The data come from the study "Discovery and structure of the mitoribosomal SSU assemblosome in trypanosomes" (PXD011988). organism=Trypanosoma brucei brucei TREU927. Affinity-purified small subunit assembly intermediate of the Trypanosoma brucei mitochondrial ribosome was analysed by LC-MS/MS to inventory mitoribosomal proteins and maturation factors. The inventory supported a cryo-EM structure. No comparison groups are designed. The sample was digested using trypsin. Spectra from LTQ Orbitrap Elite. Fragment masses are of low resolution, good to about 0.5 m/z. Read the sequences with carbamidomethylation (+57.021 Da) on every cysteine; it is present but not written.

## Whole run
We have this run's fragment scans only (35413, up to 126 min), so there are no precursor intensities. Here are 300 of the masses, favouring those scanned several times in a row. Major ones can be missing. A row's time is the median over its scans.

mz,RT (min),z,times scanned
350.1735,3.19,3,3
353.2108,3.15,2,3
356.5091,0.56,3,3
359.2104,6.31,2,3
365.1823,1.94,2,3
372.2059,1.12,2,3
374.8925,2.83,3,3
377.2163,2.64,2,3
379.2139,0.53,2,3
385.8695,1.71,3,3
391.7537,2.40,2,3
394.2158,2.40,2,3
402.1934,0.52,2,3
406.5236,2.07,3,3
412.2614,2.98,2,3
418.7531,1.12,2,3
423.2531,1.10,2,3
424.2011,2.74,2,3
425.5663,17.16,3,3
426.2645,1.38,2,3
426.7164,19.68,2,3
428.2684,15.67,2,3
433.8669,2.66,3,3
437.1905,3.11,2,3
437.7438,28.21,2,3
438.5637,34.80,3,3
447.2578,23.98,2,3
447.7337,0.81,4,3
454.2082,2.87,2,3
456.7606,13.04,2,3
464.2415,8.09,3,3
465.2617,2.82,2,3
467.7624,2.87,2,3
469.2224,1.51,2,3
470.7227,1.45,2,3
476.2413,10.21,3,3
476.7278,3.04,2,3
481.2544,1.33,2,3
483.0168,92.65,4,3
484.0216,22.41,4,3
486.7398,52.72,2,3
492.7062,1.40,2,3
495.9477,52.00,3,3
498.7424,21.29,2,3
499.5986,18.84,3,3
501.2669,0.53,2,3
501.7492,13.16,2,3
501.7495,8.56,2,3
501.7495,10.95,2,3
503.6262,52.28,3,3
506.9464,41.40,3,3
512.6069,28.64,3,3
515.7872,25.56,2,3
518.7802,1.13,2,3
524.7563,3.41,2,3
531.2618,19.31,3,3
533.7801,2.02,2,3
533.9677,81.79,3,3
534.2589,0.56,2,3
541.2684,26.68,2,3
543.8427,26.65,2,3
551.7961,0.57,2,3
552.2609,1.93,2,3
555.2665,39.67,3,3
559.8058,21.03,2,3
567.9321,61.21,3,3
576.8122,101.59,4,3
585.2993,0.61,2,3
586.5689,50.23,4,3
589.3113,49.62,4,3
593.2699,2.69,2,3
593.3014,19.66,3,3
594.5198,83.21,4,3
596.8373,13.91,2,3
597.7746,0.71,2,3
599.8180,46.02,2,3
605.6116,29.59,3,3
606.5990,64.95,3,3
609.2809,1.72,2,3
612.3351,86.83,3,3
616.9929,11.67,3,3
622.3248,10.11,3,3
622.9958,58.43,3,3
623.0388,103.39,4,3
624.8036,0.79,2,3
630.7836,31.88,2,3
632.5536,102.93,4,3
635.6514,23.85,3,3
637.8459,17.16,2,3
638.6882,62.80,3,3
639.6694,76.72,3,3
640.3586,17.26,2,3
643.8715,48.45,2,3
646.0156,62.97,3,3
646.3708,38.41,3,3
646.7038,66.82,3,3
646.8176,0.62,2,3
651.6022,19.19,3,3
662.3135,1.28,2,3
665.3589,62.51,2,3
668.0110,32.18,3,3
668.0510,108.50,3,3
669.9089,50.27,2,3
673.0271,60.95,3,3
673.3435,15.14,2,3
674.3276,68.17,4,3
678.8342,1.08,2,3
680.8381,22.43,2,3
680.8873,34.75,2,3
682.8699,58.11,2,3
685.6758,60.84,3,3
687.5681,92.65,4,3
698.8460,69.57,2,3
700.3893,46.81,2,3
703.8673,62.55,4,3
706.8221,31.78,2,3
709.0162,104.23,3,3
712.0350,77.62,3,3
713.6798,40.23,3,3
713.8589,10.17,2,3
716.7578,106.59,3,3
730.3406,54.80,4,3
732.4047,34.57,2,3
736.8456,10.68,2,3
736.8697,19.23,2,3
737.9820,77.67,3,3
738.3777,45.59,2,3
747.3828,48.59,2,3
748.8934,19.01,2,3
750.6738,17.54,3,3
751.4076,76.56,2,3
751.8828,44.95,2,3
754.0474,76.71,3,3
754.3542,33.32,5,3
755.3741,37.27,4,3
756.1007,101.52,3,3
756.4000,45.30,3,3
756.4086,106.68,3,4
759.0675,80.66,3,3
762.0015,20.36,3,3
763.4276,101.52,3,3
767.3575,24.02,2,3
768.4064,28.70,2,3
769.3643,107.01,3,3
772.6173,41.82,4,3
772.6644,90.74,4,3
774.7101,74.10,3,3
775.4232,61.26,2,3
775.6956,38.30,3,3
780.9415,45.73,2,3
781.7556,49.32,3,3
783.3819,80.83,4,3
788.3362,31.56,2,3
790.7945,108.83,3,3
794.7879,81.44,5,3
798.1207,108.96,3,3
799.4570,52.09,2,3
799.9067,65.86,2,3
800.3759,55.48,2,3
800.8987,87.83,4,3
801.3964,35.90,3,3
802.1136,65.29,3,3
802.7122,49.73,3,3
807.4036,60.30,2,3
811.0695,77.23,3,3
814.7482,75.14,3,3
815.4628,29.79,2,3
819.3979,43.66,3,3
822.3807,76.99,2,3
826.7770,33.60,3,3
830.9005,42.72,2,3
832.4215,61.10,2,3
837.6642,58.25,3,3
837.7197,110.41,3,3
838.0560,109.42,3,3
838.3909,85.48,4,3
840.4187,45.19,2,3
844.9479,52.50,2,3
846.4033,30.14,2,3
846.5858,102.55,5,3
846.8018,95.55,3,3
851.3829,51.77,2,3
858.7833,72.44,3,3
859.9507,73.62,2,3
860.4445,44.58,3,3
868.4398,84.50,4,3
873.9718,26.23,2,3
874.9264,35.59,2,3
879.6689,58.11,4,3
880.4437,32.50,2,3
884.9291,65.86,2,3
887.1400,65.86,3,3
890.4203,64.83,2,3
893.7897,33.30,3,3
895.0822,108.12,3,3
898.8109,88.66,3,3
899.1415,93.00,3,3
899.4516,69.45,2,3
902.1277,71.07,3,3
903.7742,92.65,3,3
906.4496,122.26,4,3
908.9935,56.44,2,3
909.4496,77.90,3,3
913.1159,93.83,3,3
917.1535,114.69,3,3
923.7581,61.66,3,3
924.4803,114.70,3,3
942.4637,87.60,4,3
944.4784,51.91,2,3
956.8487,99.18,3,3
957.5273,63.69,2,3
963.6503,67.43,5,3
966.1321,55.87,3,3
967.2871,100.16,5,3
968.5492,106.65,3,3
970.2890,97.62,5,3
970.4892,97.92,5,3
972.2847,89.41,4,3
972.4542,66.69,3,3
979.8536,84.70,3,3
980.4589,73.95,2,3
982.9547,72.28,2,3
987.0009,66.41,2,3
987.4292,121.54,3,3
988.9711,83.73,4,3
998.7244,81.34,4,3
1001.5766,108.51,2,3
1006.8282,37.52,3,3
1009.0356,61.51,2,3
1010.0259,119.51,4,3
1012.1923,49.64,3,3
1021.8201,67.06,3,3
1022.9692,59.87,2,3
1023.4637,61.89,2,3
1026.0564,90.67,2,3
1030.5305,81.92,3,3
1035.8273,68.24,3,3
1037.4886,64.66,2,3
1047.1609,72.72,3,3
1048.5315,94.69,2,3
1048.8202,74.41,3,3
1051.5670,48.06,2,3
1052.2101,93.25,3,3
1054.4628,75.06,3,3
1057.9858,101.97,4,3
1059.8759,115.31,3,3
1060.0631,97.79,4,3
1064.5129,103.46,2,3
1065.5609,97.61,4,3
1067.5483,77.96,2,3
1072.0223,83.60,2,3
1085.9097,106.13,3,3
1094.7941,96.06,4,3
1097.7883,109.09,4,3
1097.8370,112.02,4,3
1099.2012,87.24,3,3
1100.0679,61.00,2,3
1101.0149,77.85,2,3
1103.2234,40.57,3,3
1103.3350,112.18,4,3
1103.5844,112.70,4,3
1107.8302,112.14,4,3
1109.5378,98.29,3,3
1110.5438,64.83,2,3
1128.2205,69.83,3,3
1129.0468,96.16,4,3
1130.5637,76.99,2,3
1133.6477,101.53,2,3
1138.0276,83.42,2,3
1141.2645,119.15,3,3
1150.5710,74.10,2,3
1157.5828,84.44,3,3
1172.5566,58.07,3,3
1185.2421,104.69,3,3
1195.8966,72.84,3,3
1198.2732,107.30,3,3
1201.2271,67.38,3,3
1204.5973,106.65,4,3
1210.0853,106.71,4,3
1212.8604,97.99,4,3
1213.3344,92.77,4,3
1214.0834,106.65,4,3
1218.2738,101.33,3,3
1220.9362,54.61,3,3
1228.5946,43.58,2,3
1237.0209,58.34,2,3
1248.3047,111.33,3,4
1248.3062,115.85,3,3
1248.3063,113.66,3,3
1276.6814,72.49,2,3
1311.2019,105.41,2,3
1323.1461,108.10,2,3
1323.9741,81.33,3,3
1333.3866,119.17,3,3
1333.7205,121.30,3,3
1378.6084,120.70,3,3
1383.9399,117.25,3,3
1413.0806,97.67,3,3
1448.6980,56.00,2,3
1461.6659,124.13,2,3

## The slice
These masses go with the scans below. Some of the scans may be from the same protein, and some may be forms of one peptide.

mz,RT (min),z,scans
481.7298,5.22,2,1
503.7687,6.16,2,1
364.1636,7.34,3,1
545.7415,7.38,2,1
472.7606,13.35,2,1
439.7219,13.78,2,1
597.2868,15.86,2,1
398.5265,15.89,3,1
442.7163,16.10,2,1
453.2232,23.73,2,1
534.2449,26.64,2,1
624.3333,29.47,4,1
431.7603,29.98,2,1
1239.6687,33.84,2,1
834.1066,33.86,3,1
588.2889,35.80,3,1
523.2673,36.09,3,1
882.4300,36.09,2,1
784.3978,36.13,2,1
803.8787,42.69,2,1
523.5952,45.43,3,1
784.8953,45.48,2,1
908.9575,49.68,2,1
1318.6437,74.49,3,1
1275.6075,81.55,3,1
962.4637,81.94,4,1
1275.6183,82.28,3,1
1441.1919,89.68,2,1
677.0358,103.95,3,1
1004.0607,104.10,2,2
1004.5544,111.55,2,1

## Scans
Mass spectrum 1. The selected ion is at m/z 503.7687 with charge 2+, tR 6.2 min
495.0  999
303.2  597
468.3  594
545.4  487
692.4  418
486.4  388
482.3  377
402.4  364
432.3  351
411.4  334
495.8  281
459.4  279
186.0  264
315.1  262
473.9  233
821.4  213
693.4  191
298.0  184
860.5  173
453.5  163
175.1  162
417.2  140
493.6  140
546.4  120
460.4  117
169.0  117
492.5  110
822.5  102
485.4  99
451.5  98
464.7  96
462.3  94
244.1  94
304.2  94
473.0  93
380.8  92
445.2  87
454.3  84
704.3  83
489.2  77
Matched peaks: y2 303.2; y3 432.3; y4 545.4; y5 692.4; y6 821.4; y6^2 411.4; y7^2 468.3; b2 186.0; b3 315.1; b4 462.3; b6 704.3; b7 860.5; b2-17 169.0; b4-17 445.2; p-18^2 495.0; y4 isotope 546.4; y5 isotope 693.4; y6 isotope 822.5
Top candidate: ANEFLERK, 0.99

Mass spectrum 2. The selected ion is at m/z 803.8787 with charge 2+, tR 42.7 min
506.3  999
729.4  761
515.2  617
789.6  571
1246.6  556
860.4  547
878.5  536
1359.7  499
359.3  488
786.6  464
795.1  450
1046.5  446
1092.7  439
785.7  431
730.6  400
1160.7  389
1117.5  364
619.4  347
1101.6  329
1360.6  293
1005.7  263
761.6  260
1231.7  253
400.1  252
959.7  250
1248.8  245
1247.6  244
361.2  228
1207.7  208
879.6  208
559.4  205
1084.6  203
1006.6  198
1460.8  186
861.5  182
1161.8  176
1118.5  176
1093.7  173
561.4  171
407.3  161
Matched peaks: y3 361.2; y5 561.4; y7 878.5; y9 1092.7; y10 1207.7; b3 400.1; b4 515.2; b6 729.4; b7 860.4; b8 1046.5; b9 1117.5; b9^2 559.4; b10 1246.6; b11 1359.7; b12 1460.8; p-18^2 795.1; b7 isotope 861.5; y7 isotope 879.6; y9 isotope 1093.7; b9 isotope 1118.5; b10 isotope 1247.6; b11 isotope 1360.6
Top candidate: RQDDVDMWAELTK, 0.99

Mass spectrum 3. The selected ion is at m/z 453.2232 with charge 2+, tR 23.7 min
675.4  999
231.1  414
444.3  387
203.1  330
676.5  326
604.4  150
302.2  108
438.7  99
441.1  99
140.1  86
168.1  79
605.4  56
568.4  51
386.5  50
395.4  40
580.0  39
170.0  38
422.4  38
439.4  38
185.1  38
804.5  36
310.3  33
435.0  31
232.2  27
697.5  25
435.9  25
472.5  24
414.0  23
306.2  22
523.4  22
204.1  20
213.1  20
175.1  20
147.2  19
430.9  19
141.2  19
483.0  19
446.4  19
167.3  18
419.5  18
Matched peaks: y1 147.2; y2 310.3; y4 604.4; y5 675.4; y6 804.5; b2 231.1; b3 302.2; b2-18 213.1; a2 203.1; a5 568.4; p-18^2 444.3; y4 isotope 605.4; y5 isotope 676.5
Top candidate: TEAFFYK, 0.99

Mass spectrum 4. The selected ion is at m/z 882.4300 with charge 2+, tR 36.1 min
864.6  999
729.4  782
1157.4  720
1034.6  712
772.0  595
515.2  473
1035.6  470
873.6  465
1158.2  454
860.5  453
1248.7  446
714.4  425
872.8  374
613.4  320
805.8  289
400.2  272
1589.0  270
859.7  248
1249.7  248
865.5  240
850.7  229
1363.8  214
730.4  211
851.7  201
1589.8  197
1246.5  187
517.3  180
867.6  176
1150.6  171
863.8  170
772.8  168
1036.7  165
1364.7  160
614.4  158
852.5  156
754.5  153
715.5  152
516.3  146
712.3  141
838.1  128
Matched peaks: y4 517.3; y8 1034.6; y10 1248.7; y11 1363.8; b3 400.2; b4 515.2; b6 729.4; b7 860.5; b10 1246.5; b13 1589.0; b6-17 712.3; p-18^2 872.8; b4 isotope 516.3; b6 isotope 730.4; y8 isotope 1035.6; y10 isotope 1249.7; y11 isotope 1364.7; b13 isotope 1589.8
Top candidate: RQDDVDMWAELTKR isolated at M+1, 0.99

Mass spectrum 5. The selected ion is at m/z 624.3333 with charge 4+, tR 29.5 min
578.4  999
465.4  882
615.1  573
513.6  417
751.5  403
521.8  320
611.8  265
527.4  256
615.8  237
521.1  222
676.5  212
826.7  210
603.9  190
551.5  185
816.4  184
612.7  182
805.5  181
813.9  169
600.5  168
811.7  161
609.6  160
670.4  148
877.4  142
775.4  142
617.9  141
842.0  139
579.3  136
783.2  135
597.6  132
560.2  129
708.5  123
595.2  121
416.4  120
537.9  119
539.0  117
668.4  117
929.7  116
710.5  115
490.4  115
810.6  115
Matched peaks: y8^2 465.4; y10^2 578.4; y12^2 676.5; y14^2 775.4; y20^3 751.5; b9^2 521.8; b12^2 670.4
Top candidate: LEEAM(+15.99)LNKPTPVPEPPNPHLVR, 0.90

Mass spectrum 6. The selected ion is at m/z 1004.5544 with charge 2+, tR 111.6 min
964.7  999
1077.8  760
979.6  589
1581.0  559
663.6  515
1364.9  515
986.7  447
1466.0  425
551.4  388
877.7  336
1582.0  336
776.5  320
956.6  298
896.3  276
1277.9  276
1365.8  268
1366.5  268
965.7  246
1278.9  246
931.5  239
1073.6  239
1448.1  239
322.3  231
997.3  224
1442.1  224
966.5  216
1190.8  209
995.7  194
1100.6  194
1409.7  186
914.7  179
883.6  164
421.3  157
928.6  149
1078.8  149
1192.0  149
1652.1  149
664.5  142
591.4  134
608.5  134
Matched peaks: y2 322.3; y3 421.3; y5 663.6; y6 776.5; y7 877.7; y8 964.7; y9 1077.8; y10 1190.8; y11 1277.9; y12 1364.9; y13 1466.0; y14 1581.0; b9 931.5; y13-18 1448.1; b9-17 914.7; p-18^2 995.7; y5 isotope 664.5; y8 isotope 965.7; y9 isotope 1078.8; y10 isotope 1192.0; y11 isotope 1278.9; y12 isotope 1365.8; y14 isotope 1582.0
Top candidate: LSNLN(+0.98)TSSLLSTILEVFR, 0.85; alternatively LSN(+0.98)LNTSSLLSTILEVFR, 0.10

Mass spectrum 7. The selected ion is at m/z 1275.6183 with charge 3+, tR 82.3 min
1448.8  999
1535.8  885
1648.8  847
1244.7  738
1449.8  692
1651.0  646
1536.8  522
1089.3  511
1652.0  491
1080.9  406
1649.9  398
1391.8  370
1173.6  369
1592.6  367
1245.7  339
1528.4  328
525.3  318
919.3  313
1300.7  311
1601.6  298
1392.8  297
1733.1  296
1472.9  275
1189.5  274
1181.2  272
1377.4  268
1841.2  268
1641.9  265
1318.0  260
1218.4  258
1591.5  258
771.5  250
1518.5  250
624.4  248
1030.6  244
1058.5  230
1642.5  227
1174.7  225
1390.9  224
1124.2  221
Matched peaks: y4 525.3; y5 624.4; y6 771.5; y9 1058.5; y10 1173.6; y11 1244.7; y12 1391.8; y13 1448.8; y14 1535.8; y15 1648.8; y29^2 1591.5; b13 1300.7; b15 1472.9; b18^2 919.3; b21^2 1089.3; b23^2 1189.5; b31^2 1601.6; b32^2 1651.0; b20-18^2 1030.6; b31-18^2 1592.6; b32-18^2 1641.9; y10 isotope 1174.7; y11 isotope 1245.7; y12 isotope 1392.8; y13 isotope 1449.8; y14 isotope 1536.8; y15 isotope 1649.9
Top candidate: ASLGDAEGSRENLTASNYLQVLSGFADESAFVYNTK, 0.90

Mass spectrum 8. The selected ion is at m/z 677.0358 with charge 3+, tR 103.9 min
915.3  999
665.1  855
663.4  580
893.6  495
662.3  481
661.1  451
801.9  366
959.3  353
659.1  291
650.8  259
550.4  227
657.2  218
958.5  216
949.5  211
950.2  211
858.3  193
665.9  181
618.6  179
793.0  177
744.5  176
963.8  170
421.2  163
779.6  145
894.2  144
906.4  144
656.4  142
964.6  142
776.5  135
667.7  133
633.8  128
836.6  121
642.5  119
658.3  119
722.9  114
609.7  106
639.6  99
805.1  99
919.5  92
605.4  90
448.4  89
Matched peaks: nothing assigned
Top candidate: unassigned

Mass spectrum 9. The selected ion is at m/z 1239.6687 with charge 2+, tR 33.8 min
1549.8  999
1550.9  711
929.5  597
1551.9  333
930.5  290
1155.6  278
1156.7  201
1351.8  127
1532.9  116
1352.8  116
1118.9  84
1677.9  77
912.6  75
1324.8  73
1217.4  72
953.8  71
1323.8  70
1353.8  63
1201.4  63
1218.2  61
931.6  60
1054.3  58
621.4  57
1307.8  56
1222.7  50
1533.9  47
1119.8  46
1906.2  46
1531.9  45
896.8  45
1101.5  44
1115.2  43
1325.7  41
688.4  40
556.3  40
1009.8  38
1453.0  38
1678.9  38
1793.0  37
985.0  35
Matched peaks: y5 621.4; y10 1155.6; y12 1351.8; y14 1549.8; y15 1677.9; y16^2 896.8; y19^2 1054.3; y20^2 1118.9; b12 1323.8; b5-18 556.3; y8 or b8 929.5; y14-17 or b14-17 1532.9; y10 isotope 1156.7; b12 isotope 1324.8; y12 isotope 1352.8; y14 isotope 1550.9; y15 isotope 1678.9
Top candidate: LEEAMLNKPTPVPEPPNPHLVR, 0.90

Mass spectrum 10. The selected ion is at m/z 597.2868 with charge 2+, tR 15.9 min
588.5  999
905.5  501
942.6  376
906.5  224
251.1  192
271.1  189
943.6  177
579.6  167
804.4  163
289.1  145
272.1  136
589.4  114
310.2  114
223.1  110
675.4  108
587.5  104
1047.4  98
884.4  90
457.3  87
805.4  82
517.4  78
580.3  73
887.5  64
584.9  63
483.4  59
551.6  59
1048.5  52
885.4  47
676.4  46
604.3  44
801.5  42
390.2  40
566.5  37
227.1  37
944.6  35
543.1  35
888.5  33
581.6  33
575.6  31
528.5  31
Against scan 3, the neutral mass is about 288.13 Da heavier. Recurring here: that scan's y2, y4, y5 and y6.
Matched peaks: y2 310.2; y3 457.3; y4 604.3; y5 675.4; y6 804.4; y7 905.5; y8^2 517.4; b2 289.1; b3 390.2; b7 884.4; b8 1047.4; y7-18 887.5; b2-18 271.1; p-18^2 588.5; y5 isotope 676.4; y6 isotope 805.4; b7 isotope 885.4; y7 isotope 906.5; b8 isotope 1048.5
Top candidate: CKTEAFFYK, 0.99

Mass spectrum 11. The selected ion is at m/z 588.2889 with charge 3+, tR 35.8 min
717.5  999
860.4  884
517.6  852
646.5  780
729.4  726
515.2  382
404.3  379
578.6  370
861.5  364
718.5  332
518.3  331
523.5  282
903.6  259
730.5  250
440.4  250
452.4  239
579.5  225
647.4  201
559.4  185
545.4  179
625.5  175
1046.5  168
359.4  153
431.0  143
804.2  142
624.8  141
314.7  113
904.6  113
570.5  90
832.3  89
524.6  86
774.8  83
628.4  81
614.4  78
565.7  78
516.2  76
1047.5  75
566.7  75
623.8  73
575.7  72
Against scan 2, this peptide measures about 156.10 Da heavier. The peaks in common include scan 2's b6, b7, b8 and b9^2. Shifted by that mass: that scan's y5 to 717.5 (y6 here).
Matched peaks: y3 404.3; y5 646.5; y6 717.5; y6^2 359.4; y7 903.6; y7^2 452.4; y9^2 575.7; y10^2 624.8; y13^2 804.2; b5 614.4; b6 729.4; b7 860.4; b7^2 431.0; b8 1046.5; b9^2 559.4; b10^2 623.8; y5-18 628.4; y4 or y8^2 517.6; y5 isotope 647.4; y6 isotope 718.5; b6 isotope 730.5; b7 isotope 861.5; y7 isotope 904.6; b8 isotope 1047.5
Top candidate: RQDDVDMWAELTKR, 0.99

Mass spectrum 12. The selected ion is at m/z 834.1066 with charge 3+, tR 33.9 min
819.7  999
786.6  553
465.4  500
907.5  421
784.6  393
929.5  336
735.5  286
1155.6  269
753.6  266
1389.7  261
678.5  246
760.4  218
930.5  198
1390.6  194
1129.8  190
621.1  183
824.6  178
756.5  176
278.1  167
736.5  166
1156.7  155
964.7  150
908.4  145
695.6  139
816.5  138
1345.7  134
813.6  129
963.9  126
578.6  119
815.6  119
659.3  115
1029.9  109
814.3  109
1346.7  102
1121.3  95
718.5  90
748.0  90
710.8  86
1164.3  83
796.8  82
Matched peaks: nothing assigned
Top candidate: unassigned

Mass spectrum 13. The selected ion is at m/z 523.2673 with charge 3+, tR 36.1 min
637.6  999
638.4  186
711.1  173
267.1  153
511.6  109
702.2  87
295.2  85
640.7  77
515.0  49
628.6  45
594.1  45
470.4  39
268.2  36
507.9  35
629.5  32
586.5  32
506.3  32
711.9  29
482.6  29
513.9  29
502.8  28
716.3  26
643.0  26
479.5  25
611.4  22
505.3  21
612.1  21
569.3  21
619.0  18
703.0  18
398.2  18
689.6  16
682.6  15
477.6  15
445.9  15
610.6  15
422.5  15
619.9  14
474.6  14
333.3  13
Matched peaks: y4 470.4; y5 569.3; y11^2 637.6; y12^2 711.1; b2 295.2; b5 611.4; y12-18^2 702.2; a2 267.1
Top candidate: FFSNDQFLVHSVK, 0.99

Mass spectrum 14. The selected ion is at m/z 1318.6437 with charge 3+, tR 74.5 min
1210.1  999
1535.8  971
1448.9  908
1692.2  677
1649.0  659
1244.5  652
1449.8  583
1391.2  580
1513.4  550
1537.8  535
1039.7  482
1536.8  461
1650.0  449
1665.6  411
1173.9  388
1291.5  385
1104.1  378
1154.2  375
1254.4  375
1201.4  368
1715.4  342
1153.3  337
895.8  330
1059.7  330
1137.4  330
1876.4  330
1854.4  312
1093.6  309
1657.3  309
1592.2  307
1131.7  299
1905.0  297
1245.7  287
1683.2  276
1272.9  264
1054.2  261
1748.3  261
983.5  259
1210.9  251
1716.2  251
Matched peaks: y10 1173.9; y11 1244.5; y14 1535.8; y15 1649.0; y31^2 1692.2; b19^2 983.5; b21^2 1104.1; b23^2 1210.1; b27^2 1391.2; b29^2 1513.4; b33^2 1715.4; y13 or b28^2 1448.9; y29^2 or b31^2 1592.2; y31-18^2 or y31-17^2 1683.2; y11 isotope 1245.7; y14 isotope 1536.8; y15 isotope 1650.0
Top candidate: KASLGDAEGSREN(+0.98)LTASNYLQVLSGFADESAFVYNTK, 0.40; alternatively KASLGDAEGSRENLTASN(+0.98)YLQVLSGFADESAFVYNTK, 0.25

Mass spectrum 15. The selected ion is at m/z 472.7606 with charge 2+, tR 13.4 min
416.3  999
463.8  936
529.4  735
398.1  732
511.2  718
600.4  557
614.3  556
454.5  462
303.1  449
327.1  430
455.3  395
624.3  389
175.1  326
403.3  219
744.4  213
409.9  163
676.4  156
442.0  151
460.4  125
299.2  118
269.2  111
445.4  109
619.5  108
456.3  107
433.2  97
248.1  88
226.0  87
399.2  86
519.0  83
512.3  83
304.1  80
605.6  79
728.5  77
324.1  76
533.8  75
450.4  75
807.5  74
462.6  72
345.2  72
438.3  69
Matched peaks: y1 175.1; y2 303.1; y4 529.4; y5 600.4; y7 728.5; b4 345.2; b4-18 327.1; b6-18 511.2; b7-18 624.3; b5-18 or y3-18 398.1; y3 or b5 416.3; p-18^2 463.8; b6-18 isotope 512.3
Top candidate: ESGAALLQR, 0.99

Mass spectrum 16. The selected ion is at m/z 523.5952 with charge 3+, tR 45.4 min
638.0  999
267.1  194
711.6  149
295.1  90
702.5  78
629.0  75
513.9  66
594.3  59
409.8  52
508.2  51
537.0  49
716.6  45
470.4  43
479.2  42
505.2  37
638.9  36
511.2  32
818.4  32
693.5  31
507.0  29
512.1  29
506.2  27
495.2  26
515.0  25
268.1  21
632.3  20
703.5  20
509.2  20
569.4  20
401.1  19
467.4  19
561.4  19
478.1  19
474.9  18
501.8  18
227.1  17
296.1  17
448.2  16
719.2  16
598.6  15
Compared with scan 13, the neutral mass is about 0.98 Da heavier. Recurring here: that scan's b2, y11^2 and y12^2.
Matched peaks: y9^2 537.0; y11^2 638.0; y12^2 711.6; b2 295.1; a2 267.1
Top candidate: FFSN(+0.98)DQFLVHSVK, 0.80; alternatively FFSNDQ(+0.98)FLVHSVK, 0.15

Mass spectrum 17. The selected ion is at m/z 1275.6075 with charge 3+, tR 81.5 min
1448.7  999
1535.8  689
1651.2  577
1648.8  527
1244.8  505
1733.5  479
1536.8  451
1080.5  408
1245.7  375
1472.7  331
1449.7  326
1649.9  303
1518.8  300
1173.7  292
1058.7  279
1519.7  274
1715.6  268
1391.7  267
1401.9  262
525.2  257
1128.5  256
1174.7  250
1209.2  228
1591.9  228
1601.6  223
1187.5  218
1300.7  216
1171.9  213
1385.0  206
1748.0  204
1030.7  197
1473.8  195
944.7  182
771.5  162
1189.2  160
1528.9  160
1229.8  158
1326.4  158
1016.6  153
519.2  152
The same precursor as scan 7. Shared peaks include scan 7's y6, y9, y10, y11, y12, y13, y14 and y15.
Matched peaks: y4 525.2; y6 771.5; y9 1058.7; y10 1173.7; y11 1244.8; y12 1391.7; y13 1448.7; y14 1535.8; y15 1648.8; y16 1748.0; b10 944.7; b12 1187.5; b13 1300.7; b14 1401.9; b15 1472.7; b23^2 1189.2; b31^2 1601.6; b32^2 1651.2; b20-18^2 1030.7; y10 isotope 1174.7; y11 isotope 1245.7; y13 isotope 1449.7; b15 isotope 1473.8; y14 isotope 1536.8; y15 isotope 1649.9
Top candidate: ASLGDAEGSRENLTASNYLQVLSGFADESAFVYNTK, 0.90

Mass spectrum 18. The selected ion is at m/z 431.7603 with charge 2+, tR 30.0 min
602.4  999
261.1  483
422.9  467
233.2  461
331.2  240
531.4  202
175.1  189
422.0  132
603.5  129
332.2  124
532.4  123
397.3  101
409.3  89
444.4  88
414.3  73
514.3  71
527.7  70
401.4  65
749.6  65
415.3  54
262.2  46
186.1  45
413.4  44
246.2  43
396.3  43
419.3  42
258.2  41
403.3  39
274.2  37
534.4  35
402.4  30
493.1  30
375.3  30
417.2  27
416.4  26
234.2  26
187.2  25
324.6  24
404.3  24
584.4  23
Matched peaks: y1 175.1; y2 274.2; y3 331.2; y4 444.4; y5 531.4; y6 602.4; y7 749.6; y7^2 375.3; b2 261.1; b3 332.2; b4 419.3; b5 532.4; y6-18 584.4; b4-18 401.4; a2 233.2; p-18^2 422.9; y6 isotope 603.5
Top candidate: LFASLGVR, 0.99

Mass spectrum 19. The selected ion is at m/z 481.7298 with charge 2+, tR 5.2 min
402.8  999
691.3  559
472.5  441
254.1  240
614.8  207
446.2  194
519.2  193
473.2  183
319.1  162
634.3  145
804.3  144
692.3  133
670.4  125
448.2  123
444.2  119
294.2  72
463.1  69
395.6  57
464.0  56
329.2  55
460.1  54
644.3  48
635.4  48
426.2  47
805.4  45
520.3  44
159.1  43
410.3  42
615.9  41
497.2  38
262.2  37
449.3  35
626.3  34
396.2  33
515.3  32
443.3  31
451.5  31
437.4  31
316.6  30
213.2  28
Matched peaks: y2 262.2; y3 319.1; y4 448.2; y5 519.2; y6 634.3; y7 691.3; y8 804.3; y8^2 402.8; y9^2 446.2; b2 159.1; b4 329.2; b5 444.2; b6 515.3; b7 644.3; b3-18 254.1; b5-18 426.2; b6-18 497.2; b7-18 626.3; p-18^2 472.5; y4 isotope 449.3; y5 isotope 520.3; y6 isotope 635.4; y7 isotope 692.3; y8 isotope 805.4
Top candidate: ASLGDAEGSR, 0.99

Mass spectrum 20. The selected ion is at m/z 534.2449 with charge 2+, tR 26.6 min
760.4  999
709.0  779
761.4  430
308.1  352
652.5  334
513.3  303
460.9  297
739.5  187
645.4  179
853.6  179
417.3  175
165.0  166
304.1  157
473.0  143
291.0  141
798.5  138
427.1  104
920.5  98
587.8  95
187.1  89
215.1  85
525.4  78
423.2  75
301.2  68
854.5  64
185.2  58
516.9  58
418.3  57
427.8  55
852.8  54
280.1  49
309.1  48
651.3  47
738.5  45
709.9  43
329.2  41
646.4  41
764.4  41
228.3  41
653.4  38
Matched peaks: y2 304.1; y3 417.3; y5 645.4; y6 760.4; y7 920.5; y7^2 460.9; b2 308.1; b3 423.2; b5 651.3; b6 764.4; y4-17 513.3; a2 280.1; p-18^2 525.4; y3 isotope 418.3; y5 isotope 646.4; y6 isotope 761.4
Top candidate: FCDDLIER, 0.99

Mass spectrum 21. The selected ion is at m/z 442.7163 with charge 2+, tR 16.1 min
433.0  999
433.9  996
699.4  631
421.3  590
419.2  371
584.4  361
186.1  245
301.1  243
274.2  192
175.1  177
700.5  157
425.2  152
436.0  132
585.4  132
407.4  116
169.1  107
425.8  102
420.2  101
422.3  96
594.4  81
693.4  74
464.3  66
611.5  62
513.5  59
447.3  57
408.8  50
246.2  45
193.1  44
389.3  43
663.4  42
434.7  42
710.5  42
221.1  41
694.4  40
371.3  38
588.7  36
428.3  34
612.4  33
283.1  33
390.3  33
Matched peaks: y1 175.1; y2 274.2; y3 421.3; y4 584.4; y5 699.4; y6^2 407.4; b2 186.1; b3 301.1; b4 464.3; b2-17 169.1; b3-18 283.1; b4-17 447.3; b6-17 693.4; y3 isotope 422.3; y4 isotope 585.4; b6-17 isotope 694.4; y5 isotope 700.5
Top candidate: ANDYFVR, 0.99

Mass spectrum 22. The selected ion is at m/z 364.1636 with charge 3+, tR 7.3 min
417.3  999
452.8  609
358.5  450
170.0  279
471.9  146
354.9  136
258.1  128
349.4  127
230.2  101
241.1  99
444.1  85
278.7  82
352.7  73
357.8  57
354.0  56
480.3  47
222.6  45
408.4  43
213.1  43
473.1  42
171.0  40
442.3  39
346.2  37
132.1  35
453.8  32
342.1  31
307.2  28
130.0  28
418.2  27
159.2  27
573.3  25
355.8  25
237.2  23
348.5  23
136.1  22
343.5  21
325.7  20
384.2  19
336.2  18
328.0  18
Matched peaks: y2 307.2; y3 444.1; y4 573.3; y6^2 417.3; y7^2 452.8; b2 258.1; b3 354.9; a2 230.2; y6^3 or y4-17^2 278.7; p-18^3 358.5; imm. Y 136.1; b3 isotope 355.8
Top candidate: WAPYEHCK, 0.99

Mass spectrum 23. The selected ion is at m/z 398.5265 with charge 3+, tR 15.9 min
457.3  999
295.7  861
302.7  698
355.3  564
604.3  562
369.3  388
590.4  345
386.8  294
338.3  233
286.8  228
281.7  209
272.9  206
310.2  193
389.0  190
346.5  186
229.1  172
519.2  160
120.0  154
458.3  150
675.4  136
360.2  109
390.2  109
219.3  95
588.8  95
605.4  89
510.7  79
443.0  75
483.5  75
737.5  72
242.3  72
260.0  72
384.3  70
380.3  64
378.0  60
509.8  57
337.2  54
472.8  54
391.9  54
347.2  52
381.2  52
Same neutral mass as scan 10, in a different charge state and at about the same time. Shared peaks include that scan's y2, y3, y4 and y5.
Matched peaks: y2 310.2; y3 457.3; y3^2 229.1; y4 604.3; y4^2 302.7; y5 675.4; y5^2 338.3; b4 519.2; b4^2 260.0; b5 590.4; b5^2 295.7; b6 737.5; b6^2 369.3; b7^2 443.0; b5-18^2 286.8; b6-18^2 360.2; imm. F 120.0; y3 isotope 458.3; y4 isotope 605.4
Top candidate: CKTEAFFYK, 0.99

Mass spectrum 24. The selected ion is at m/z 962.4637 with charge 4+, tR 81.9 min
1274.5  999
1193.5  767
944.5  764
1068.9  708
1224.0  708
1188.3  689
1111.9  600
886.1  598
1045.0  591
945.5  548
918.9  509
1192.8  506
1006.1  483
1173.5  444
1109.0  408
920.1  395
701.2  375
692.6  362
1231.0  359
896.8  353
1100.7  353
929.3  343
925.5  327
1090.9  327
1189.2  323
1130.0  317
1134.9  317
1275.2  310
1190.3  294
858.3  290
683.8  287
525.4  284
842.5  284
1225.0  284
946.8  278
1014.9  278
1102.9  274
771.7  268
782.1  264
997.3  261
Matched peaks: y4 525.4; y7 842.5; y8 929.3; y18^2 1006.1; y21^2 1188.3; y22^2 1224.0; y23^2 1274.5; y32^3 1173.5; y33^3 1192.8; b8 701.2; b10 944.5; b18^2 918.9; y18-18^2 or y18-17^2 997.3; b10 isotope 945.5
Top candidate: ASLGDAEGSRENLTASNYLQVLSGFADESAFVYNTK with a sodium ion in place of a proton (+21.982 Da); the site is not settled, 0.40

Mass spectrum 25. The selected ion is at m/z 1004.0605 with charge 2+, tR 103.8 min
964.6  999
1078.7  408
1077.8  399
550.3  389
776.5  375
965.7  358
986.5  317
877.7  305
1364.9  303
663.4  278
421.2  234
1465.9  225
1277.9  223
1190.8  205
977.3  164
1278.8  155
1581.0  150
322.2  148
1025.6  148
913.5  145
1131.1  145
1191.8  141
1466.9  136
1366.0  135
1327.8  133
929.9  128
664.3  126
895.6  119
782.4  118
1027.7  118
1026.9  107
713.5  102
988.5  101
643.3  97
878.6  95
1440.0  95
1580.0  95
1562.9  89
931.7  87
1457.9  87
Relative to scan 6, the neutral mass is about 0.99 Da lighter. The peaks in common include that scan's y6, y7, y8, y9, y10, y11, y12 and y13.
Matched peaks: y2 322.2; y3 421.2; y4 550.3; y5 663.4; y6 776.5; y7 877.7; y8 964.6; y9 1077.8; y10 1190.8; y11 1277.9; y12 1364.9; y13 1465.9; y14 1580.0; b6 643.3; b14 1457.9; y14-17 1562.9; b7-17 713.5; b9-17 913.5; b10-18 1025.6; b13-17 1327.8; b14-18 1440.0; y5 isotope 664.3; y7 isotope 878.6; y8 isotope 965.7; y10 isotope 1191.8; y11 isotope 1278.8; y12 isotope 1366.0; y13 isotope 1466.9
Top candidate: LSNLNTSSLLSTILEVFR, 0.99

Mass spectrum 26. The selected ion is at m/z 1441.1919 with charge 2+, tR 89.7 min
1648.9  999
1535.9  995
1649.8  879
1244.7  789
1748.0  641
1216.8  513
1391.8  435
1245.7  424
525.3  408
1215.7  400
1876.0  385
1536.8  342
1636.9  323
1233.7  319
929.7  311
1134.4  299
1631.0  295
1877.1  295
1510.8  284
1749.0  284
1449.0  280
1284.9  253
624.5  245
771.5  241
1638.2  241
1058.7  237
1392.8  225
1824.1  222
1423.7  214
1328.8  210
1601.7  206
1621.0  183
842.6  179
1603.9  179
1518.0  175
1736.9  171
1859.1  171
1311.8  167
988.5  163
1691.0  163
Relative to scan 17, this peptide measures about 943.43 Da lighter. Recurring here: scan 17's y6, y9, y11, y12, y13, y14, y15 and y16.
Matched peaks: y4 525.3; y5 624.5; y6 771.5; y7 842.6; y8 929.7; y9 1058.7; y11 1244.7; y12 1391.8; y13 1449.0; y14 1535.9; y15 1648.9; y16 1748.0; y17 1876.0; b11 1233.7; b15 1638.2; b17 1824.1; y14-18 1518.0; y15-18 1631.0; y17-17 1859.1; b9-18 988.5; b11-18 1215.7; b11-17 1216.8; b12-18 1328.8; b15-17 1621.0; b16-18 1691.0; y11 isotope 1245.7; y12 isotope 1392.8; y14 isotope 1536.8; y15 isotope 1649.8; y16 isotope 1749.0; y17 isotope 1877.1
Top candidate: ENLTASNYLQVLSGFADESAFVYNTK, 0.99

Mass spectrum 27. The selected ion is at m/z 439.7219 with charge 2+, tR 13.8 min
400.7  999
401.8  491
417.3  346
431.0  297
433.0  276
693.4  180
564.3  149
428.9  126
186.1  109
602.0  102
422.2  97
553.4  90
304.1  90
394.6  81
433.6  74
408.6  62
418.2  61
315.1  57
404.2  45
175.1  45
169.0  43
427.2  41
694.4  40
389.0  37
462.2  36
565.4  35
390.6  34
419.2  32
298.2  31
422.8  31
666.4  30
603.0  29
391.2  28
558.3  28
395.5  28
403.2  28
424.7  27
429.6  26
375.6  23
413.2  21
Relative to scan 1, this peptide measures about 128.09 Da lighter. Shared peaks include scan 1's b2, b3 and b4. Shifted by that mass: scan 1's y2 to 175.1 (y1 here), y3 to 304.1 (y2 here), y4 to 417.3 (y3 here), y5 to 564.3 (y4 here), y6 to 693.4 (y5 here).
Matched peaks: y1 175.1; y2 304.1; y3 417.3; y4 564.3; y5 693.4; y6^2 404.2; b2 186.1; b3 315.1; b4 462.2; b2-17 169.0; b3-17 298.2; b5-17 558.3; p-18^2 431.0; y3 isotope 418.2; y4 isotope 565.4; y5 isotope 694.4
Top candidate: ANEFLER, 0.99

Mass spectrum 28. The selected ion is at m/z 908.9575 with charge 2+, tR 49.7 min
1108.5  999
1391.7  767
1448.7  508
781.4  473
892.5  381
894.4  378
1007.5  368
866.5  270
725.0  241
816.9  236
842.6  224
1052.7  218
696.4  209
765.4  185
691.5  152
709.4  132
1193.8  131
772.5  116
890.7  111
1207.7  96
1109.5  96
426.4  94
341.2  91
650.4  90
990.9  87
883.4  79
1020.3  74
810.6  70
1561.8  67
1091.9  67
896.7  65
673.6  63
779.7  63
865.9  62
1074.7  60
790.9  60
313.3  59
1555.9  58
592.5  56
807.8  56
Matched peaks: y5 650.4; y6 765.4; y7 894.4; y8 1007.5; y9 1108.5; y10 1207.7; y12 1391.7; y12^2 696.4; y13 1448.7; y13^2 725.0; y14 1561.8; y14^2 781.4; y15^2 816.9; b5 426.4; b8 709.4; b9 810.6; b11 1052.7; b15 1555.9; y14-18^2 772.5; b7-18 592.5; b8-18 691.5; a4 341.2; y9 isotope 1109.5
Top candidate: ALALGPSVTIEDEMQSR, 0.99

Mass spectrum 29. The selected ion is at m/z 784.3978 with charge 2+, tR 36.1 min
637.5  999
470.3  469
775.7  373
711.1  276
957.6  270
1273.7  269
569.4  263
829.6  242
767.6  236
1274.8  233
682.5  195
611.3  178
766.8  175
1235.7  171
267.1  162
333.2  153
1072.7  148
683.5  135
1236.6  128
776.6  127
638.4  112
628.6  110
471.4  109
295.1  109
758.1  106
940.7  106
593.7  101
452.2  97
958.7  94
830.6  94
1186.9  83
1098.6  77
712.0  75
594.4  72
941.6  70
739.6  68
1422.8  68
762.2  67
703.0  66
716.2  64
The same neutral mass as scan 13, at another charge and at about the same time. Recurring here: that scan's b2, b5, y4, y5, y11^2 and y12^2.
Matched peaks: y3 333.2; y4 470.3; y5 569.4; y6 682.5; y7 829.6; y8 957.6; y9 1072.7; y11 1273.7; y11^2 637.5; y12^2 711.1; b2 295.1; b5 611.3; b9 1098.6; b10 1235.7; y4-18 452.2; y8-17 940.7; y11-18^2 628.6; b5-17 594.4; a2 267.1; p-18^2 775.7; y4 isotope 471.4; y7 isotope 830.6; y8-17 isotope 941.6; y8 isotope 958.7; b10 isotope 1236.6; y11 isotope 1274.8
Top candidate: FFSNDQFLVHSVK, 0.99

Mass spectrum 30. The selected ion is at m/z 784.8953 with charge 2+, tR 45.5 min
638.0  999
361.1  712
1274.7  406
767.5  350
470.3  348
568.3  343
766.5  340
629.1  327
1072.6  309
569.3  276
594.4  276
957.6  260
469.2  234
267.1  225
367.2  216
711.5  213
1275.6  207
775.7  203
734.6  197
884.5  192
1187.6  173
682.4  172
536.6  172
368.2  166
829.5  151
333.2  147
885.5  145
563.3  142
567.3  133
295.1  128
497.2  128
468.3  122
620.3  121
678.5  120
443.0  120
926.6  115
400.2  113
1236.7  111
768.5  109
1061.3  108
Compared with scan 29, this peptide measures about 1.00 Da heavier. Recurring here: scan 29's y4, y5, y6, y7, y8, y9, y11^2 and y12^2.
Matched peaks: y3 333.2; y4 470.3; y5 569.3; y6 682.4; y7 829.5; y8 957.6; y9 1072.6; y10 1187.6; y11 1274.7; y11^2 638.0; y12^2 711.5; b2 295.1; b4 497.2; b10 1236.7; y11-18^2 629.1; a2 267.1; a4 469.2; y10^2 or b5-18 594.4; y11 isotope 1275.6
Top candidate: FFSN(+0.98)DQFLVHSVK, 0.99

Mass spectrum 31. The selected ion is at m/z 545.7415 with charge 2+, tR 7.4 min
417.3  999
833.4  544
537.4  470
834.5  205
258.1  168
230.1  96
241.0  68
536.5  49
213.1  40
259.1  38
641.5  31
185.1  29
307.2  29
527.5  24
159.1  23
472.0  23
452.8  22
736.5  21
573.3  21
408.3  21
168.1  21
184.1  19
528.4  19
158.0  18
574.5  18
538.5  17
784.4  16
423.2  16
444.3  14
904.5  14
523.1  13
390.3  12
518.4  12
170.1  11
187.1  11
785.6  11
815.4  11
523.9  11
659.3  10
The same neutral mass as scan 22, at another charge and at about the same time. The peaks in common include that scan's b2, y2, y3, y4, y6^2 and y7^2.
Matched peaks: y2 307.2; y3 444.3; y4 573.3; y5 736.5; y6 833.4; y6^2 417.3; y7^2 452.8; b2 258.1; b6 784.4; y6-18^2 408.3; a2 230.1; y6 isotope 834.5
Top candidate: WAPYEHCK, 0.99

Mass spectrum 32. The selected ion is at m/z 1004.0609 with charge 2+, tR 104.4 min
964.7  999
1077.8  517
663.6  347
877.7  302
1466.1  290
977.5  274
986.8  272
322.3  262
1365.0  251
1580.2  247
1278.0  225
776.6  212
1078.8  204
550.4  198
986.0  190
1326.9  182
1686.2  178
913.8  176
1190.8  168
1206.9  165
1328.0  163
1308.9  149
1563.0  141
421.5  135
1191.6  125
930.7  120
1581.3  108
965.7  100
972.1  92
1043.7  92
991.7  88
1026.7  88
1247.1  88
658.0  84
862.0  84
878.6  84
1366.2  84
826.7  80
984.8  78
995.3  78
The same precursor as scan 25. Shared peaks include that scan's y7, y8, y9, y10, y11, y12, y13 and y14.
Matched peaks: y2 322.3; y3 421.5; y4 550.4; y5 663.6; y6 776.6; y7 877.7; y8 964.7; y9 1077.8; y10 1190.8; y11 1278.0; y12 1365.0; y13 1466.1; y14 1580.2; b9 930.7; b10 1043.7; b16 1686.2; y14-17 1563.0; b10-17 1026.7; b13-18 1326.9; p-18^2 995.3; y7 isotope 878.6; y8 isotope 965.7; y9 isotope 1078.8; y10 isotope 1191.6; b13-18 isotope 1328.0; y12 isotope 1366.2; y14 isotope 1581.3
Top candidate: LSNLNTSSLLSTILEVFR, 0.99

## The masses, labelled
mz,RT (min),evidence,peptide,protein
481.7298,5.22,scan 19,ASLGDAEGSR,Uncharacterized protein (Q385L8)
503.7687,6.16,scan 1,ANEFLERK,Uncharacterized protein (Q385L8)
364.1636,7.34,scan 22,WAPYEHCK,Uncharacterized protein (Q385L8)
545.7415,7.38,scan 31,WAPYEHCK,Uncharacterized protein (Q385L8)
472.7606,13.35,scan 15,ESGAALLQR,Uncharacterized protein (Q385L8)
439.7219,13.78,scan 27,ANEFLER,Uncharacterized protein (Q385L8)
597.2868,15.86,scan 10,CKTEAFFYK,Uncharacterized protein (Q385L8)
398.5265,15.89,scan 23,CKTEAFFYK,Uncharacterized protein (Q385L8)
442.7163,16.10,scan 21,ANDYFVR,Uncharacterized protein (Q385L8)
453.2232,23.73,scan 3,TEAFFYK,Uncharacterized protein (Q385L8)
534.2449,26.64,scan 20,FCDDLIER,Uncharacterized protein (Q385L8)
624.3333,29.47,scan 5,LEEAM(+15.99)LNKPTPVPEPPNPHLVR,Uncharacterized protein (Q385L8)
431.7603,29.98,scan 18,LFASLGVR,Uncharacterized protein (Q385L8)
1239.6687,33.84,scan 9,LEEAMLNKPTPVPEPPNPHLVR,Uncharacterized protein (Q385L8)
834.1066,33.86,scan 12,no label,-
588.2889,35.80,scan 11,RQDDVDMWAELTKR,Uncharacterized protein (Q385L8)
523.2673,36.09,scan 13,FFSNDQFLVHSVK,Uncharacterized protein (Q385L8)
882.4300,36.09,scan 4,RQDDVDMWAELTKR isolated at M+1,Uncharacterized protein (Q385L8)
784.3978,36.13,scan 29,FFSNDQFLVHSVK,Uncharacterized protein (Q385L8)
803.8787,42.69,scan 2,RQDDVDMWAELTK,Uncharacterized protein (Q385L8)
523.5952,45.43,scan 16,FFSN(+0.98)DQFLVHSVK (site uncertain),Uncharacterized protein (Q385L8)
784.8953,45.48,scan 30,FFSN(+0.98)DQFLVHSVK,Uncharacterized protein (Q385L8)
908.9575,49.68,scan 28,ALALGPSVTIEDEMQSR,Uncharacterized protein (Q385L8)
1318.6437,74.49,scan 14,KASLGDAEGSREN(+0.98)LTASNYLQVLSGFADESAFVYNTK (only a guess),"Uncharacterized protein (Q385L8), if the peptide is right"
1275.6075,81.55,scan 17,ASLGDAEGSRENLTASNYLQVLSGFADESAFVYNTK,Uncharacterized protein (Q385L8)
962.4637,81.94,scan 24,"ASLGDAEGSRENLTASNYLQVLSGFADESAFVYNTK plus a sodium ion in place of a proton (+21.982 Da), site not determined (only a guess)","Uncharacterized protein (Q385L8), if the peptide is right"
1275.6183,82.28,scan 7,ASLGDAEGSRENLTASNYLQVLSGFADESAFVYNTK,Uncharacterized protein (Q385L8)
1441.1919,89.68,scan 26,ENLTASNYLQVLSGFADESAFVYNTK,Uncharacterized protein (Q385L8)
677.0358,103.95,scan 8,no label,-
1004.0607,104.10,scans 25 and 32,LSNLNTSSLLSTILEVFR,Uncharacterized protein (Q385L8)
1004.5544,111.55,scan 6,LSNLN(+0.98)TSSLLSTILEVFR (site uncertain),Uncharacterized protein (Q385L8)

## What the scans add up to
- Scans 1, 2, 3, 4, 5, 6, 7, 9, 10, 11, 13, 15, 16, 17, 18, 19, 20, 21, 22, 23, 25, 26, 27, 28, 29, 30, 31 and 32: 18 peptides of Uncharacterized protein (Tb11.02.3180, Q385L8). These scans cover residues 318-339, 343-350, 365-394, 415-423, 433-466, 471-523, 578-584 and 606-619 of its 812 residues. Scans 14 and 24 may belong here too.